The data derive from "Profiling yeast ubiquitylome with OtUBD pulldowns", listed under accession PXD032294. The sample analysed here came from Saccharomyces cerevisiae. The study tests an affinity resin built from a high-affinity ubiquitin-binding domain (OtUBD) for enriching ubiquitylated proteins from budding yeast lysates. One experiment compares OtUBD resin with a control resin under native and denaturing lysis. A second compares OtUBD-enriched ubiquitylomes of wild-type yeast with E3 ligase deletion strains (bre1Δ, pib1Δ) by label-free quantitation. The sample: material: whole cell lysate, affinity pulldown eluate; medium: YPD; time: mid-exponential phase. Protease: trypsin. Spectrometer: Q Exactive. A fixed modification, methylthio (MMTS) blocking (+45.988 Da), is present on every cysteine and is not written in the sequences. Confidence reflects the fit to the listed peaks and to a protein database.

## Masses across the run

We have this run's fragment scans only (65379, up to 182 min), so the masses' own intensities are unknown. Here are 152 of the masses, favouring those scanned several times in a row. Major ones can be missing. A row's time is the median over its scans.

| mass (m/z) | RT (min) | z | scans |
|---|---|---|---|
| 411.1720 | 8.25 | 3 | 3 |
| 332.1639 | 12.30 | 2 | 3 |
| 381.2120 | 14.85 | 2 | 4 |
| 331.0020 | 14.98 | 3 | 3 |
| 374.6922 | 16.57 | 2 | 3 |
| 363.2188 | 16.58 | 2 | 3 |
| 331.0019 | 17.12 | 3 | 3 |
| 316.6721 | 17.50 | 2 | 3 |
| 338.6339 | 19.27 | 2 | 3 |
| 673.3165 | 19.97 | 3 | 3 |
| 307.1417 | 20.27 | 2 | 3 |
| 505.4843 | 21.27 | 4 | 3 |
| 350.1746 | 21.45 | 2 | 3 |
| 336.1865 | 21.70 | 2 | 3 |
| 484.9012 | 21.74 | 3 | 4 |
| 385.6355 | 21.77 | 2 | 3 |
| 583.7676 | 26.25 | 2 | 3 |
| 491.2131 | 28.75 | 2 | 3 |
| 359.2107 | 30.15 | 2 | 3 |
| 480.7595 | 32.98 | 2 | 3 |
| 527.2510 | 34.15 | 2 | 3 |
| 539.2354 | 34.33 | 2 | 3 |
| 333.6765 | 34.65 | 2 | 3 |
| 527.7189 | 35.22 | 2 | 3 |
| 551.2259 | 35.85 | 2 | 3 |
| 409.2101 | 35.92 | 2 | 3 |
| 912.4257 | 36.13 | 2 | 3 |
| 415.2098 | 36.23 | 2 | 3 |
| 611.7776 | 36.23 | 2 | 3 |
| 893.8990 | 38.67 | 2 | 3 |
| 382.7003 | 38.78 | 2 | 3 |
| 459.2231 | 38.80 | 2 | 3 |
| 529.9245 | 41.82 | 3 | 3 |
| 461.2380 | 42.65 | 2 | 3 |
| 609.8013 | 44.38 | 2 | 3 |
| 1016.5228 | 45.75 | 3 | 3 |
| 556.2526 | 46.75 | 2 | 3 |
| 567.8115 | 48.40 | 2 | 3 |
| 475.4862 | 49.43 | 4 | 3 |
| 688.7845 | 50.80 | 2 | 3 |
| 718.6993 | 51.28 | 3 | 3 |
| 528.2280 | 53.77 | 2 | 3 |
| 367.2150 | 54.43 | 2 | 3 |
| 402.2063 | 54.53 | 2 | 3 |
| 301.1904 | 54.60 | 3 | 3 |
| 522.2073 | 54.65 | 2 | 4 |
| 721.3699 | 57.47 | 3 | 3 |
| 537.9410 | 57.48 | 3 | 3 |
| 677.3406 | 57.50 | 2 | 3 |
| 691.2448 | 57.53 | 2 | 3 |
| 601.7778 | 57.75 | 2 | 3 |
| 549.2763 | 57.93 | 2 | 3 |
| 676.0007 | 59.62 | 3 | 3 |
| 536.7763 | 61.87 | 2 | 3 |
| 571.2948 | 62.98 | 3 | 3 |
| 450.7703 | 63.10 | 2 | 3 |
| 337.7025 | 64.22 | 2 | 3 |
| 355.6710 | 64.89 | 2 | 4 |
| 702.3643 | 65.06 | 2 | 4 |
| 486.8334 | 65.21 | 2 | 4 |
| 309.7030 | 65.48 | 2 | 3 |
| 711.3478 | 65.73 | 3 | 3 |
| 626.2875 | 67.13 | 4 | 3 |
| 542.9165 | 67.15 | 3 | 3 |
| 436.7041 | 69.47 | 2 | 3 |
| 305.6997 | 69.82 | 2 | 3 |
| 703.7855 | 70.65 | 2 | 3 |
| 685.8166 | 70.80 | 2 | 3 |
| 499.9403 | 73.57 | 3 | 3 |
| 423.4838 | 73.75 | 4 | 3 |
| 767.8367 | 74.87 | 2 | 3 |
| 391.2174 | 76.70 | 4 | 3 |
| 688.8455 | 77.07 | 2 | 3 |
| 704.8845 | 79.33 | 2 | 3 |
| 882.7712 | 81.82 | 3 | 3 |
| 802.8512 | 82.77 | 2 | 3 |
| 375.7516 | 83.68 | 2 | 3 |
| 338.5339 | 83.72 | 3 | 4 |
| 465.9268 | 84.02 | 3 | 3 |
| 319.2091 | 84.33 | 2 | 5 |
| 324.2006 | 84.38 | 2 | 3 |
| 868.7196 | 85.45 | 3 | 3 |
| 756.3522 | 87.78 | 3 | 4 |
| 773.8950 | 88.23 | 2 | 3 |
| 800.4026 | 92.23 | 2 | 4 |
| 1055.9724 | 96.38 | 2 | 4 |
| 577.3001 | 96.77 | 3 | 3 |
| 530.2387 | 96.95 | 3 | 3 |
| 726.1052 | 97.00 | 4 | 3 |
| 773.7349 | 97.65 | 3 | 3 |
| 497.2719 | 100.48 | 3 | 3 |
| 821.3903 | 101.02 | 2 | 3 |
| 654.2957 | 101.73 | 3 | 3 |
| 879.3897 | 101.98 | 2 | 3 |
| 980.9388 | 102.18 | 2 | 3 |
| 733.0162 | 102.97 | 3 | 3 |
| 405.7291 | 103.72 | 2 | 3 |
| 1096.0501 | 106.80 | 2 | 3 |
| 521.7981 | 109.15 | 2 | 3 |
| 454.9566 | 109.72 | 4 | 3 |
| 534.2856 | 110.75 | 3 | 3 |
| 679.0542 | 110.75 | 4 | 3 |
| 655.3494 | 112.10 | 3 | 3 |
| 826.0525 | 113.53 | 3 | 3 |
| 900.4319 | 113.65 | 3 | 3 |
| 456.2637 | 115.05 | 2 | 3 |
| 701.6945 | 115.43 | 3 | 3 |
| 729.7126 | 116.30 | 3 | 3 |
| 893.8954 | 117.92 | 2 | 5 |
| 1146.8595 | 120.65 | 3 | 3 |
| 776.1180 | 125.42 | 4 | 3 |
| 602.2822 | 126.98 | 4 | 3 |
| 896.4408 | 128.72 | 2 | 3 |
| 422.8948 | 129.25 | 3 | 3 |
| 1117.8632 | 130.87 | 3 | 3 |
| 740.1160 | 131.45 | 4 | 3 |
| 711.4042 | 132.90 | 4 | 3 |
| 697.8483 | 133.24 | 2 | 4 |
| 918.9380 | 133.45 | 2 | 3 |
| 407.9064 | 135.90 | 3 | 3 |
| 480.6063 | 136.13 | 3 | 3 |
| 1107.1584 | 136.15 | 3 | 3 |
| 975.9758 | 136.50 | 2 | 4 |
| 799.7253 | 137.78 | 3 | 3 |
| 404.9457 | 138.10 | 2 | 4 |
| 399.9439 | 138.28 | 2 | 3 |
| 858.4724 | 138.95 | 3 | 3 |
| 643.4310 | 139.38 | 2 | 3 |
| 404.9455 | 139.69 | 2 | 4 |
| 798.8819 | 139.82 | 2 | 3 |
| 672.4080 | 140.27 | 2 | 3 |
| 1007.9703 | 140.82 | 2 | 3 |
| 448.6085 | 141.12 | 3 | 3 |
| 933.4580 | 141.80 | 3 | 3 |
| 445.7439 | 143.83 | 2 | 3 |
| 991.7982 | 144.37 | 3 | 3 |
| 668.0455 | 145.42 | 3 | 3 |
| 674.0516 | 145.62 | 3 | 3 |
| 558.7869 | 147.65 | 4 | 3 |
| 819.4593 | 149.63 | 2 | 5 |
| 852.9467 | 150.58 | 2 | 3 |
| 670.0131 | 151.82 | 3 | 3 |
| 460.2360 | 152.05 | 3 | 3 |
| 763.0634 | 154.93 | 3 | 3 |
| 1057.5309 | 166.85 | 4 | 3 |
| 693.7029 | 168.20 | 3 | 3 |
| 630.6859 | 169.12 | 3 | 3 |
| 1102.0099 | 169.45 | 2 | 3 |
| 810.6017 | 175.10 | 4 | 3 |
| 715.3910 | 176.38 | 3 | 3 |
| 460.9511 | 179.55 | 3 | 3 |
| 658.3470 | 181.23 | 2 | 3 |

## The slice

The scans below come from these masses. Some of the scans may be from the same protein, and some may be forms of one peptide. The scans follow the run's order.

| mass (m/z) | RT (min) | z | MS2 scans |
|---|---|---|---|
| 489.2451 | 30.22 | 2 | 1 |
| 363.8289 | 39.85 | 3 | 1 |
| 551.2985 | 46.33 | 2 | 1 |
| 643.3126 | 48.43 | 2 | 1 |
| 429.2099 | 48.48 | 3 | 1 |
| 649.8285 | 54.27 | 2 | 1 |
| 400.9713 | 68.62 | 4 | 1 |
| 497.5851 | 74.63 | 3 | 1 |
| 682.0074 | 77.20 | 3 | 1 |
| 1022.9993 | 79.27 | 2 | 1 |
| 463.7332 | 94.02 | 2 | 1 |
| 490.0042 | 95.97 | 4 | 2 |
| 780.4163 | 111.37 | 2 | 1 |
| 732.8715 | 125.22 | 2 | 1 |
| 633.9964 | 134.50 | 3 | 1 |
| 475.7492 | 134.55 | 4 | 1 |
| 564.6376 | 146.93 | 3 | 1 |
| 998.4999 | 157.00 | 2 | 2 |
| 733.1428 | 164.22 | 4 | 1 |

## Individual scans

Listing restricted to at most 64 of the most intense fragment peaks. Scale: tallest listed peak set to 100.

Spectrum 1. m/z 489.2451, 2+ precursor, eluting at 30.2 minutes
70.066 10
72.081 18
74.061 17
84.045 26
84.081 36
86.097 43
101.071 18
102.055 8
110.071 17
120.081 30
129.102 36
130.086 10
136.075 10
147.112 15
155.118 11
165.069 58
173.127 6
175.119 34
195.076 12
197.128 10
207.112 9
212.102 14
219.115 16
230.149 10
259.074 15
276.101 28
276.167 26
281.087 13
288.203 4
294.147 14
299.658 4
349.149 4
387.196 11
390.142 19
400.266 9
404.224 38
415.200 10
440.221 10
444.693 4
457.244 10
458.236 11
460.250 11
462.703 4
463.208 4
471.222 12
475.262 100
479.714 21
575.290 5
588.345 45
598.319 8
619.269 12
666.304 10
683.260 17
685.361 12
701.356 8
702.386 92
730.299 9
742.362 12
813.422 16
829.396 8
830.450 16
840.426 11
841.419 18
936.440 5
Sequences that fit:
- M[+15.9949]QNIAQTR, probability 99%
Protein: Coatomer subunit alpha (COP1, P53622)
Marked peaks: 475.262 y4+ | 702.386 y6+ | 588.345 y5+ | 86.097 imm L/I | 404.224 y3+ | 175.119 y1+ | 276.101 b2+ | 276.167 y2+ | 84.045 imm Q-NH3 | 390.142 b3+ | 101.071 imm Q | 74.061 imm T | 813.422 y7-NH3+ | 830.450 y7+ | 259.074 b2-NH3+ | 212.102 b2-CH4SO+ | 685.361 y6-NH3+ | 458.236 y4-NH3+ | 387.196 y3-NH3+ | 457.244 prec-CH4SO++

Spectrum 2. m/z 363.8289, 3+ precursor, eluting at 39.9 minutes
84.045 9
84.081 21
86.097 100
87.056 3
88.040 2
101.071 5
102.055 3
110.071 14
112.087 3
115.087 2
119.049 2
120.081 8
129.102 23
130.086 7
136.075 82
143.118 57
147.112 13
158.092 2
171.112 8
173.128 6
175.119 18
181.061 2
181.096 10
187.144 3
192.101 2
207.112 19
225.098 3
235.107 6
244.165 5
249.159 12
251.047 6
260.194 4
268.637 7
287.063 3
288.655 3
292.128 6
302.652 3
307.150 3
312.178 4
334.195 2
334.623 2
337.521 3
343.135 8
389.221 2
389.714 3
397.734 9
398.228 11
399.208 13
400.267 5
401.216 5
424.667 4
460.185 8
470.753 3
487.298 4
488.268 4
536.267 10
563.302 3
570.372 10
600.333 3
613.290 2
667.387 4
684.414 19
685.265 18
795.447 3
Sequences that fit:
- GIAYCHSHR, probability 99%
Protein: Cyclin-dependent kinase 1 (CDC28, P00546)
Marked peaks: 86.097 imm L/I | 136.075 imm Y | 143.118 a2+ | 207.112 internal-AY-CO | 175.119 y1+ | 685.265 y5+ | 110.071 imm H | 399.208 y3+ | 536.267 y4+ | 460.185 y7++ | 343.135 y5++ | 171.112 b2+ | 268.637 y4++ | 235.107 internal-AY | 424.667 y6++ | 312.178 y2+ | 112.087 imm R-NH3 | 225.098 internal-HS | 287.063 internal-CH | 158.092 y1-NH3+ | 334.623 y5-NH3++

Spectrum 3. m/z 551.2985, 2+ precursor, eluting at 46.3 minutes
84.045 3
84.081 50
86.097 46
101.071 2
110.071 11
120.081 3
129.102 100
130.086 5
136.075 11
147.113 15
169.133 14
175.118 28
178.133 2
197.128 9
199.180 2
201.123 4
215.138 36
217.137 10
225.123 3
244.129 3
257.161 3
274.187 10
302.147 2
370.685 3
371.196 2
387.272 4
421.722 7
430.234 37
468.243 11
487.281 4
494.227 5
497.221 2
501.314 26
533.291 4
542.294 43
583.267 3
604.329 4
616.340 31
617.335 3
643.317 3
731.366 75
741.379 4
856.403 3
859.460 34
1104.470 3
Sequences that fit:
- ELKDDNIVR, probability 99%
Protein: Cyclin-dependent kinase 1 (CDC28, P00546)
Marked peaks: 731.366 y6+ | 84.081 imm K-NH3 | 86.097 imm L/I | 542.294 prec-H2O++ | 430.234 y7++ | 215.138 a2+ | 859.460 y7+ | 616.340 y5+ | 175.118 y1+ | 501.314 y4+ | 468.243 b4-H2O+ | 274.187 y2+ | 421.722 y7-NH3++ | 387.272 y3+ | 84.045 imm E-H2O | 225.123 b2-H2O+ | 257.161 y2-NH3+ | 583.267 b5-H2O+ | 244.129 internal-KD

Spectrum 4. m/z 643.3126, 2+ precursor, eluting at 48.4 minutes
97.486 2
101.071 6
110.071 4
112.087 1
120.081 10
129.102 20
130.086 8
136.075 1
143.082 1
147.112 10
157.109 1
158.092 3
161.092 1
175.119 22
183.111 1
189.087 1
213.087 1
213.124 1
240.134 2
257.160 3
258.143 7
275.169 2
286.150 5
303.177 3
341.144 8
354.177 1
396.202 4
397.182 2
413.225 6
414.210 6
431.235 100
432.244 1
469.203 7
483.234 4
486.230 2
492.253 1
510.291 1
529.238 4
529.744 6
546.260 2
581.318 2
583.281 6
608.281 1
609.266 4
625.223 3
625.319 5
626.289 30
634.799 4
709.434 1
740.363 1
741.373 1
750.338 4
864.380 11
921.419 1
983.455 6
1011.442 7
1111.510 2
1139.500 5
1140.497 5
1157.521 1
Sequences that fit:
- STFREENFQK, probability 99%
Protein: ATP-dependent RNA helicase DOB1 (MTR4, P47047)
Marked peaks: 129.102 y1-H2O+ | 864.380 b7+ | 147.112 y1+ | 120.081 imm F | 130.086 y1-NH3+ | 1011.442 b8+ | 258.143 y2-NH3+ | 101.071 imm Q | 983.455 a8+ | 1140.497 b9+ isotope | 1139.500 b9+ | 750.338 b6+ | 634.799 prec-NH3++ | 257.160 y2-H2O+ | 1111.510 a9+ | 275.169 y2+ | 189.087 b2+ | 492.253 b4+ | 112.087 imm R-NH3 | 161.092 a2+

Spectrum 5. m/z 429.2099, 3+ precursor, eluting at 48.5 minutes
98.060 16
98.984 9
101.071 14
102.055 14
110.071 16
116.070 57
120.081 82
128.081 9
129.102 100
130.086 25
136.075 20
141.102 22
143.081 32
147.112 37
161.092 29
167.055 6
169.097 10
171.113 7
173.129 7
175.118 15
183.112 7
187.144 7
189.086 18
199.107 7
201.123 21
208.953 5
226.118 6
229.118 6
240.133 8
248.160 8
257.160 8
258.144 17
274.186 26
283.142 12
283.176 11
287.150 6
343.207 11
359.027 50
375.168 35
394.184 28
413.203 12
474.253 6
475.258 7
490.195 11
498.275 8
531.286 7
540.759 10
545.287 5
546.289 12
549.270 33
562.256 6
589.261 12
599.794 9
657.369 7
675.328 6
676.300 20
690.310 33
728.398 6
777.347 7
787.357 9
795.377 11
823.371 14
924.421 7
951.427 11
Sequences that fit:
- STFREENFQK, probability 90%
Protein: ATP-dependent RNA helicase DOB1 (MTR4, P47047)
Marked peaks: 129.102 y1-H2O+ | 120.081 imm F | 147.112 y1+ | 549.270 y8++ | 161.092 a2+ | 130.086 y1-NH3+ | 189.086 b2+ | 258.144 y2-NH3+ | 101.071 imm Q | 102.055 imm E | 540.759 y8-NH3++ | 599.794 y9++ | 257.160 y2-H2O+ | 777.347 y6-NH3+ | 474.253 b4-H2O+

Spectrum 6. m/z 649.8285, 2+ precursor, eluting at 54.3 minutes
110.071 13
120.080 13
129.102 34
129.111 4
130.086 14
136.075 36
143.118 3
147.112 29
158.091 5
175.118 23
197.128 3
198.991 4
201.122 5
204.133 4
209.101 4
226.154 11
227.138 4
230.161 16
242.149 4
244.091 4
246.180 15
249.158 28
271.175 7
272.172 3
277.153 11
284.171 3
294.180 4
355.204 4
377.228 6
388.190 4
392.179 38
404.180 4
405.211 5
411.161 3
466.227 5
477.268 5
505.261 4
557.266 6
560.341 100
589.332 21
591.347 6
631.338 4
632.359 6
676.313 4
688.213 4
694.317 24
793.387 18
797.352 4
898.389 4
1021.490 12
Sequences that fit:
- LYDIVHSDAHK isolated at M+1, probability 99%
Protein: Cyclin-dependent kinase 1 (CDC28, P00546)
Marked peaks: 392.179 b3+ | 136.075 imm Y | 129.102 y1-H2O+ | 147.112 y1+ | 249.158 a2+ | 694.317 y6+ | 793.387 y7+ | 130.086 y1-NH3+ | 110.071 imm H | 1021.490 y9+ | 277.153 b2+ | 557.266 y5+ | 477.268 a4+ | 355.204 y3+ | 676.313 y6-H2O+ | 388.190 y7-H2O++ | 505.261 b4+ | 209.101 internal-AH | 411.161 internal-HSDA | 284.171 y2+

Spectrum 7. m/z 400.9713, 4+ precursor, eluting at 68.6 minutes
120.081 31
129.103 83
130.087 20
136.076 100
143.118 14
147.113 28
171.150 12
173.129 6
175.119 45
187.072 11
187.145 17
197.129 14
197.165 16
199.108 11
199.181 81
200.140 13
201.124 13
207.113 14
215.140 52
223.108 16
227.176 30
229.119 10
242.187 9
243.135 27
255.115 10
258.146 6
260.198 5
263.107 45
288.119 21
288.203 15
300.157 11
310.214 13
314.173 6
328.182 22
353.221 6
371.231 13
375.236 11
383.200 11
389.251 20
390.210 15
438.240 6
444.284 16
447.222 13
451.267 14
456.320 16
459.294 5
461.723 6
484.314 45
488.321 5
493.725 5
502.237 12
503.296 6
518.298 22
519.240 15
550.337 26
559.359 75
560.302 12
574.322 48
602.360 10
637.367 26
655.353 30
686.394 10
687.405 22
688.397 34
Sequences that fit:
- KLELINSM[+15.9949]HETIR isolated at M+1, probability 99%
Protein: Coatomer subunit alpha (COP1, P53622)
Marked peaks: 175.119 y1+ | 484.314 b4+ | 655.353 y5+ | 518.298 y4+ | 328.182 y5++ | 389.251 y3+ | 456.320 a4+ | 288.203 y2+ | 371.231 b3+ | 502.237 y8++ | 242.187 b2+ | 353.221 b3-H2O+ | 493.725 y8-NH3++

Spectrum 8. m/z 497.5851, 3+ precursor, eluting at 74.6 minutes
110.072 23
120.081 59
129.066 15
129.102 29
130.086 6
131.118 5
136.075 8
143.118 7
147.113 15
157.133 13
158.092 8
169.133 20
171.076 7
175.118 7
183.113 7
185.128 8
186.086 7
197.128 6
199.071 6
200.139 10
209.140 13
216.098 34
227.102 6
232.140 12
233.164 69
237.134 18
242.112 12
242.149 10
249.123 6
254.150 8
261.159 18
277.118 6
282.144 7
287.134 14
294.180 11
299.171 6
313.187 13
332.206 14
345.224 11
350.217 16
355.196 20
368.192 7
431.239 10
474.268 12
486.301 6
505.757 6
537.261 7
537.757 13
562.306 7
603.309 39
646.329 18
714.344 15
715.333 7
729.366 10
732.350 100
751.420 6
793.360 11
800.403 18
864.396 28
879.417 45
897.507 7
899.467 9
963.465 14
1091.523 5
Sequences that fit:
- TNALQVAM[+15.9949]SQHFK, probability 99%
Protein: Coatomer subunit alpha (COP1, P53622)
Marked peaks: 120.081 imm F | 216.098 b2+ | 129.102 y1-H2O+ | 864.396 y7+ | 110.072 imm H | 646.329 y5+ | 800.403 y7-CH4SO+ | 147.113 y1+ | 287.134 b3+ | 963.465 y8+ | 537.757 y9-NH3++ | 313.187 internal-ALQ | 294.180 y2+ | 793.360 y6+ | 729.366 y6-CH4SO+ | 431.239 y3+ | 899.467 y8-CH4SO+ | 537.261 y9-H2O++ | 130.086 y1-NH3+ | 199.071 b2-NH3+ | 299.171 internal-NAL | 1091.523 y9+

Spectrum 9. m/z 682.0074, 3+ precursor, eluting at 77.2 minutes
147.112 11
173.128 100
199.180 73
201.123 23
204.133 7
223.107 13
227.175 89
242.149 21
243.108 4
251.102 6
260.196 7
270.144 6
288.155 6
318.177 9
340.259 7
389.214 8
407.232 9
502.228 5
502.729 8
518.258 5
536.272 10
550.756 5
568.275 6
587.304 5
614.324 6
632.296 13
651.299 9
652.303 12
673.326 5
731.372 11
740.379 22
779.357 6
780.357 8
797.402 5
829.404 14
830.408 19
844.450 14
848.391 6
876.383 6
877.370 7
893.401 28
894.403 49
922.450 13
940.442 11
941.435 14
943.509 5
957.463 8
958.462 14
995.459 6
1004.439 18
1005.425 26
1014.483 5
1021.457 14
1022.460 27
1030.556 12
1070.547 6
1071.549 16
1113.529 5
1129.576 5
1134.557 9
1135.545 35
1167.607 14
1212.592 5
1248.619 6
Sequences that fit:
- SISYNPSQHSVLVNEANGK, probability 99%
Protein: Coatomer subunit alpha (COP1, P53622)
Marked peaks: 173.128 a2+ | 201.123 b2+ | 740.379 y14++ | 1167.607 y11+ | 844.450 y8+ | 922.450 y17++ | 632.296 y6+ | 1030.556 y10+ | 940.442 b18-H2O++ | 731.372 y7+ | 147.112 y1+ | 318.177 y3+ | 389.214 y4+ | 204.133 y2+ | 270.144 b3-H2O+ | 288.155 b3+ | 518.258 y5+ | 797.402 y15++ | 943.509 y9+ | 243.108 internal-ANG

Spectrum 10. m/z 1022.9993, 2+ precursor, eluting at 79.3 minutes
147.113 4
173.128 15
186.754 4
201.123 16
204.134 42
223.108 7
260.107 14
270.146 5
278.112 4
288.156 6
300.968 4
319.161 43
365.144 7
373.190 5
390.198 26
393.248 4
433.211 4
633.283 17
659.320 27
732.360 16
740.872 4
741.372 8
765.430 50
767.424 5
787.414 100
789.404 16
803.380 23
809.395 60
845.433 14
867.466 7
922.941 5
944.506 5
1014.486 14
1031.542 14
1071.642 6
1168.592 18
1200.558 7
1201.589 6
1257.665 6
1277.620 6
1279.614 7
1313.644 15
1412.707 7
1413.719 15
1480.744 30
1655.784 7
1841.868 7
Compared with scan 9, this peptide measures about 0.98 Da heavier. Recurring here: that scan's b2+, b3+, y1+ and y2+. Shifted by that mass: that scan's y3+ to 319.161, y4+ to 390.198, y6+ to 633.283, y7+ to 732.360, y8+ to 845.433.
Sequences that fit:
- SISYNPSQHSVLVNEAN[+0.9840]GK, probability 99%
Protein: Coatomer subunit alpha (COP1, P53622)
Marked peaks: 319.161 y3+ | 204.134 y2+ | 1480.744 y14+ | 390.198 y4+ | 1168.592 y11+ | 633.283 y6+ | 732.360 y7+ | 201.123 b2+ | 173.128 a2+ | 1313.644 b12+ | 845.433 y8+ | 1031.542 y10+ | 1014.486 prec-NH3++ | 1655.784 b15+ | 1279.614 y12-NH3+ | 1200.558 b11+ | 1412.707 b13+ | 1841.868 b17+ | 365.144 internal-SYN | 288.156 b3+ | 944.506 y9+ | 270.146 b3-H2O+ | 922.941 y17++ | 740.872 y14++ | 147.113 y1+ | 433.211 b4-H2O+ | 278.112 internal-YN

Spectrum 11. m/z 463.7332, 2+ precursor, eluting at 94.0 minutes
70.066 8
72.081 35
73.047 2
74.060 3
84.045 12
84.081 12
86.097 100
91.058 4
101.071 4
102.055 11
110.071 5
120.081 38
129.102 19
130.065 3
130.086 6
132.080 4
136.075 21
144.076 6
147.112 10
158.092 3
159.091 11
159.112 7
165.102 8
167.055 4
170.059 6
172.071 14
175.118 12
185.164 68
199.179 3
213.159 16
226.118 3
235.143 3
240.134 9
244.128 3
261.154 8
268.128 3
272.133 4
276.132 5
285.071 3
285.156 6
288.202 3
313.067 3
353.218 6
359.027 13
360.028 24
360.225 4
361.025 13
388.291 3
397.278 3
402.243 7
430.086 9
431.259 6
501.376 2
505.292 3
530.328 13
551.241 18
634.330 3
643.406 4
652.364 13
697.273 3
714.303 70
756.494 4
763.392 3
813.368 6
Sequences that fit:
- LVYCLNR, probability 99%
Protein: Coatomer subunit alpha (COP1, P53622)
Marked peaks: 86.097 imm L/I | 714.303 y5+ | 185.164 a2+ | 72.081 imm V | 136.075 imm Y | 551.241 y4+ | 213.159 b2+ | 175.118 y1+ | 402.243 y3+ | 813.368 y6+ | 272.133 y2-NH3+ | 285.071 internal-YC-CO | 313.067 internal-YC | 697.273 y5-NH3+ | 158.092 y1-NH3+

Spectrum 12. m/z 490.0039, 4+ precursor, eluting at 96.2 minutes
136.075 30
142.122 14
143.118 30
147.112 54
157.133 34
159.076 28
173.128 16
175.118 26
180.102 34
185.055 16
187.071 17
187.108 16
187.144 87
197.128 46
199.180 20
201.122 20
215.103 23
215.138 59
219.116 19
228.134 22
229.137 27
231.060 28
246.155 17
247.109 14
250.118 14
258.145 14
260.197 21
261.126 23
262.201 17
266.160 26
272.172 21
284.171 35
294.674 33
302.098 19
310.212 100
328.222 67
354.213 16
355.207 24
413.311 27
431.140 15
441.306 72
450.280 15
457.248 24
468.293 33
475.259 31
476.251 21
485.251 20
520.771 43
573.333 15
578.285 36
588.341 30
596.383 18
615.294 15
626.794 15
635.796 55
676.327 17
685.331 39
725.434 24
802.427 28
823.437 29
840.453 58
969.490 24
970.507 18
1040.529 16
Sequences that fit:
- ITLLM[+15.9949]VDDAEDEKLAHK, probability 99%
Protein: Coatomer subunit alpha (COP1, P53622)
Marked peaks: 310.212 b3-H2O+ | 187.144 a2+ | 441.306 b4+ | 328.222 b3+ | 215.138 b2+ | 840.453 y7+ | 635.796 y11++ | 147.112 y1+ | 197.128 b2-H2O+ | 520.771 y9++ | 685.331 y12++ | 578.285 y10++ | 284.171 y2+ | 468.293 y4+ | 475.259 internal-TLLM[+15.9949] | 588.341 b5+ | 823.437 y7-NH3+ | 231.060 internal-DD | 159.076 internal-DA-CO | 802.427 b7+ | 413.311 a4+ | 266.160 y2-H2O+ | 969.490 y8+ | 355.207 y3+ | 725.434 y6+ | 215.103 internal-VD | 261.126 internal-LM[+15.9949] | 476.251 y8-H2O++ | 485.251 y8++ | 219.116 internal-M[+15.9949]V-CO | 302.098 internal-DDA | 596.383 y5+ | 676.327 y12-H2O++ | 187.071 internal-DA | 187.108 internal-VD-CO | 354.213 y6-H2O++ | 1040.529 y9+ | 450.280 y4-H2O+ | 626.794 y11-H2O++ | 431.140 internal-DDAE | 247.109 internal-M[+15.9949]V | 258.145 internal-EK

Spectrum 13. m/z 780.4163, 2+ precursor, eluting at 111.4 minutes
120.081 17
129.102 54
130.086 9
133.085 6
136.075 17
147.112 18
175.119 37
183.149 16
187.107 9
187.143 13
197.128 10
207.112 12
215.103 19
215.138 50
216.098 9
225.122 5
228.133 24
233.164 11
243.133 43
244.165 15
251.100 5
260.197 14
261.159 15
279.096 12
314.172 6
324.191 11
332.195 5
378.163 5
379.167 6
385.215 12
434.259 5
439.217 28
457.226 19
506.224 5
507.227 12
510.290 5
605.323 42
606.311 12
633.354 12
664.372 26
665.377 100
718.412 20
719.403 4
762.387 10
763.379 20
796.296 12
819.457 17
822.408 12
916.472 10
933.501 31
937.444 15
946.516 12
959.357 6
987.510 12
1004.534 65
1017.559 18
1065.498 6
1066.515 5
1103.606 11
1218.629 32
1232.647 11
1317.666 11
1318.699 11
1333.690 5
Sequences that fit:
- ELVDVANTIGNSSLK, probability 99%
Protein: ATP-dependent RNA helicase DOB1 (MTR4, P47047)
Marked peaks: 1004.534 y10+ | 129.102 y1-H2O+ | 215.138 a2+ | 243.133 b2+ | 605.323 y6+ | 1218.629 y12+ | 933.501 y9+ | 439.217 b4-H2O+ | 718.412 y7+ | 457.226 b4+ | 215.103 internal-VD | 147.112 y1+ | 819.457 y8+ | 260.197 y2+ | 987.510 y10-NH3+ | 1103.606 y11+ | 324.191 b3-H2O+ | 916.472 y9-NH3+ | 187.107 internal-VD-CO | 216.098 internal-NT | 130.086 y1-NH3+ | 314.172 internal-VDV | 225.122 b2-H2O+ | 434.259 y4+

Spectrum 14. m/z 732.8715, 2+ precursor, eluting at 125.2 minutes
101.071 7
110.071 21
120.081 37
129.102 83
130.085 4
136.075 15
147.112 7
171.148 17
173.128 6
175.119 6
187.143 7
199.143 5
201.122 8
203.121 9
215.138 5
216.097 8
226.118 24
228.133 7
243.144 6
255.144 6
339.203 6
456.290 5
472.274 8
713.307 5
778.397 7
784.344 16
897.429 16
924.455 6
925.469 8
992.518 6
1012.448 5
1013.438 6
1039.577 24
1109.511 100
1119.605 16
Sequences that fit:
- LNKPDIAIECFR, probability 99%
Protein: Coatomer subunit alpha (COP1, P53622)
Marked peaks: 1109.511 y9+ | 120.081 imm F | 784.344 y6+ | 897.429 y7+ | 228.133 b2+ | 175.119 y1+ | 339.203 b3-NH3+ | 1012.448 y8+ | 713.307 y5+

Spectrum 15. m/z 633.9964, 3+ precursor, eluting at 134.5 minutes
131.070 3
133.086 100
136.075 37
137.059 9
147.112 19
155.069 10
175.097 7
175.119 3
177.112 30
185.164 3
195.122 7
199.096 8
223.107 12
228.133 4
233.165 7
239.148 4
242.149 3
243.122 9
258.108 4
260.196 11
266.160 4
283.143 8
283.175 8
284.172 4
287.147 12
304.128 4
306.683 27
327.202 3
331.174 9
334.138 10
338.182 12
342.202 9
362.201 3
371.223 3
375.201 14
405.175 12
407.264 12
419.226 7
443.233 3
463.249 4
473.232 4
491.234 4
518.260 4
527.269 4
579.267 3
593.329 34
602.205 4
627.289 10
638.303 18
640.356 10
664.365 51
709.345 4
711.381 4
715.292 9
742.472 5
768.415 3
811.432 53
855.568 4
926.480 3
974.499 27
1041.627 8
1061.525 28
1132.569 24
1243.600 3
Sequences that fit:
- HKNFLQASYFAGEFLK, probability 99%
Protein: Coatomer subunit alpha (COP1, P53622)
Marked peaks: 811.432 y7+ | 664.365 y6+ | 136.075 imm Y | 593.329 y5+ | 1061.525 y9+ | 974.499 y8+ | 1132.569 y10+ | 147.112 y1+ | 375.201 internal-NFL | 407.264 y3+ | 405.175 internal-FAGE | 260.196 y2+ | 334.138 internal-GEF | 640.356 b5+ | 258.108 internal-AGE | 266.160 b2+ | 527.269 b4+ | 768.415 b6+ | 1243.600 y11-NH3+ | 926.480 b8+ | 242.149 internal-LQ

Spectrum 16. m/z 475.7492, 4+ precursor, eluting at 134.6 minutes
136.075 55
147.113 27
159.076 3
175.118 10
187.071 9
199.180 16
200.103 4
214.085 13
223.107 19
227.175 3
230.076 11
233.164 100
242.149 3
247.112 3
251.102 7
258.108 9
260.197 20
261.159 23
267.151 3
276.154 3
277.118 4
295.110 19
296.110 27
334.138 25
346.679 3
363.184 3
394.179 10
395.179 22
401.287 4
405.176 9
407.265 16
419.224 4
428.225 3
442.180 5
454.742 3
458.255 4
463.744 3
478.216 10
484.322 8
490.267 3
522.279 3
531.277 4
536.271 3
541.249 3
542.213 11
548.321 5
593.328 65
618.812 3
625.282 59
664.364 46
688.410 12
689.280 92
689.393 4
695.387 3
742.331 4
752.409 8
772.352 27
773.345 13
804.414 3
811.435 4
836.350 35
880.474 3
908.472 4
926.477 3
Same neutral mass as scan 15, in a different charge state and at about the same time. Recurring here: scan 15's b8+, y1+, y2+, y3+, y5+, y6+ and y7+.
Sequences that fit:
- HKNFLQASYFAGEFLK, probability 99%
Protein: Coatomer subunit alpha (COP1, P53622)
Marked peaks: 593.328 y5+ | 136.075 imm Y | 664.364 y6+ | 147.113 y1+ | 334.138 internal-GEF | 260.197 y2+ | 407.265 y3+ | 405.176 internal-FAGE | 258.108 internal-AGE | 908.472 b8-H2O+ | 811.435 y7+ | 454.742 b8-H2O++ | 926.477 b8+ | 536.271 b9-H2O++ | 463.744 b8++ | 618.812 b10++

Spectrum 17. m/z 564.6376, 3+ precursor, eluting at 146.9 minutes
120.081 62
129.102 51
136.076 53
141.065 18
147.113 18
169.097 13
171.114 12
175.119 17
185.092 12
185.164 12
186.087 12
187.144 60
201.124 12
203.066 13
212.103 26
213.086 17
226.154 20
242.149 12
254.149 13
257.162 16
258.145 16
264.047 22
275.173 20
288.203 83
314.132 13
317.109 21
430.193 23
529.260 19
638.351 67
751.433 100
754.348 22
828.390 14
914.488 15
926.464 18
Sequences that fit:
- DSNLVGQNIISYLQK, probability 99%
Protein: Coatomer subunit alpha (COP1, P53622)
Marked peaks: 751.433 y6+ | 638.351 y5+ | 136.076 imm Y | 129.102 y1-H2O+ | 430.193 b4+ | 317.109 b3+ | 275.173 y2+ | 529.260 b5+ | 147.113 y1+ | 258.145 y2-NH3+ | 257.162 y2-H2O+ | 828.390 b8+ | 203.066 b2+

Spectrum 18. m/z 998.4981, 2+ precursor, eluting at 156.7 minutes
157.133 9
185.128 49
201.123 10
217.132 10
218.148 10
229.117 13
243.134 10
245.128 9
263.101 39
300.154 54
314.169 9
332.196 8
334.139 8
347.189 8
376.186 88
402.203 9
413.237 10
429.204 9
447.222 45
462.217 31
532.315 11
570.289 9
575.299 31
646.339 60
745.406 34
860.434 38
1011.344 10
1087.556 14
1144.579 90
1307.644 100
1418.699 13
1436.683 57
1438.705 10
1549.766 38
Sequences that fit:
- FDLALEYGNLDVALDEAK, probability 99%
Protein: Coatomer subunit alpha (COP1, P53622)
Marked peaks: 1307.644 y12+ | 1144.579 y11+ | 376.186 b3+ | 646.339 y6+ | 1436.683 y13+ | 300.154 internal-DLA | 185.128 internal-LA | 447.222 b4+ | 263.101 b2+ | 860.434 y8+ | 1549.766 y14+ | 745.406 y7+ | 462.217 y4+ | 575.299 y5+ | 1087.556 y10+ | 229.117 internal-DL | 201.123 y2-NH3+ | 243.134 internal-LE | 413.237 internal-DLAL | 218.148 y2+ | 157.133 internal-LA-CO | 314.169 internal-ALE | 347.189 y3+

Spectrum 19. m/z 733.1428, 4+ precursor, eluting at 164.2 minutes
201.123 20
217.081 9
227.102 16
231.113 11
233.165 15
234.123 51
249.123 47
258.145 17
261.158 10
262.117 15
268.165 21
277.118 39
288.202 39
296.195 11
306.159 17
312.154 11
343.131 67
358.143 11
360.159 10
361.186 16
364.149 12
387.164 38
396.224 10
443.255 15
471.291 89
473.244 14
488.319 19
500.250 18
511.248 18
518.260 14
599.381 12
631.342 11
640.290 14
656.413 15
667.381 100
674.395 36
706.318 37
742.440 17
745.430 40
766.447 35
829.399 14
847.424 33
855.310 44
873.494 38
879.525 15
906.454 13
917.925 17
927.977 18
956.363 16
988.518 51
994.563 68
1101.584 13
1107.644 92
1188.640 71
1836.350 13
Sequences that fit: unknown

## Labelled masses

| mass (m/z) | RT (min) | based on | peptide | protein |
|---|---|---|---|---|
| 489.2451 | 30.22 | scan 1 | M[+15.9949]QNIAQTR | COP1 |
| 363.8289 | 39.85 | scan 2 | GIAYCHSHR | CDC28 |
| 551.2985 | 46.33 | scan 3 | ELKDDNIVR | CDC28 |
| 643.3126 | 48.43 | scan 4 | STFREENFQK | MTR4 |
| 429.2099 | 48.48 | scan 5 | STFREENFQK | MTR4 |
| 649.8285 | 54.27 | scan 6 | LYDIVHSDAHK isolated at M+1 | CDC28 |
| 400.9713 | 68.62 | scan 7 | KLELINSM[+15.9949]HETIR isolated at M+1 | COP1 |
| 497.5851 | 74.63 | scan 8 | TNALQVAM[+15.9949]SQHFK | COP1 |
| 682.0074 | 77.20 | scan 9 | SISYNPSQHSVLVNEANGK | COP1 |
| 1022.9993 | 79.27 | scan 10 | SISYNPSQHSVLVNEAN[+0.9840]GK | COP1 |
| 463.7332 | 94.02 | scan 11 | LVYCLNR | COP1 |
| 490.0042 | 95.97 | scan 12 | ITLLM[+15.9949]VDDAEDEKLAHK | COP1 |
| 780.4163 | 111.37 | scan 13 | ELVDVANTIGNSSLK | MTR4 |
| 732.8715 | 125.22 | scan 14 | LNKPDIAIECFR | COP1 |
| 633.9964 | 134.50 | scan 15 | HKNFLQASYFAGEFLK | COP1 |
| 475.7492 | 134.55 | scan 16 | HKNFLQASYFAGEFLK | COP1 |
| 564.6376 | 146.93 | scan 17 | DSNLVGQNIISYLQK | COP1 |
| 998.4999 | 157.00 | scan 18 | FDLALEYGNLDVALDEAK | COP1 |
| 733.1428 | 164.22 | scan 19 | unlabelled | - |

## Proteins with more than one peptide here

- Scans 1, 7, 8, 9, 10, 11, 12, 14, 15, 16, 17 and 18: 10 peptides of Coatomer subunit alpha (COP1, P53622). These scans cover residues 375-393, 521-533, 581-587, 621-635, 653-670, 723-730, 1003-1014, 1020-1036 and 1083-1111 of its 1201 residues.
- Scans 2, 3 and 6: 3 peptides of Cyclin-dependent kinase 1 (CDC28, P00546). These scans cover residues 64-83 and 123-131 of its 298 residues.
- Scans 4, 5 and 13: 2 peptides of ATP-dependent RNA helicase DOB1 (MTR4, P47047). These scans cover residues 346-355 and 1037-1051 of its 1073 residues.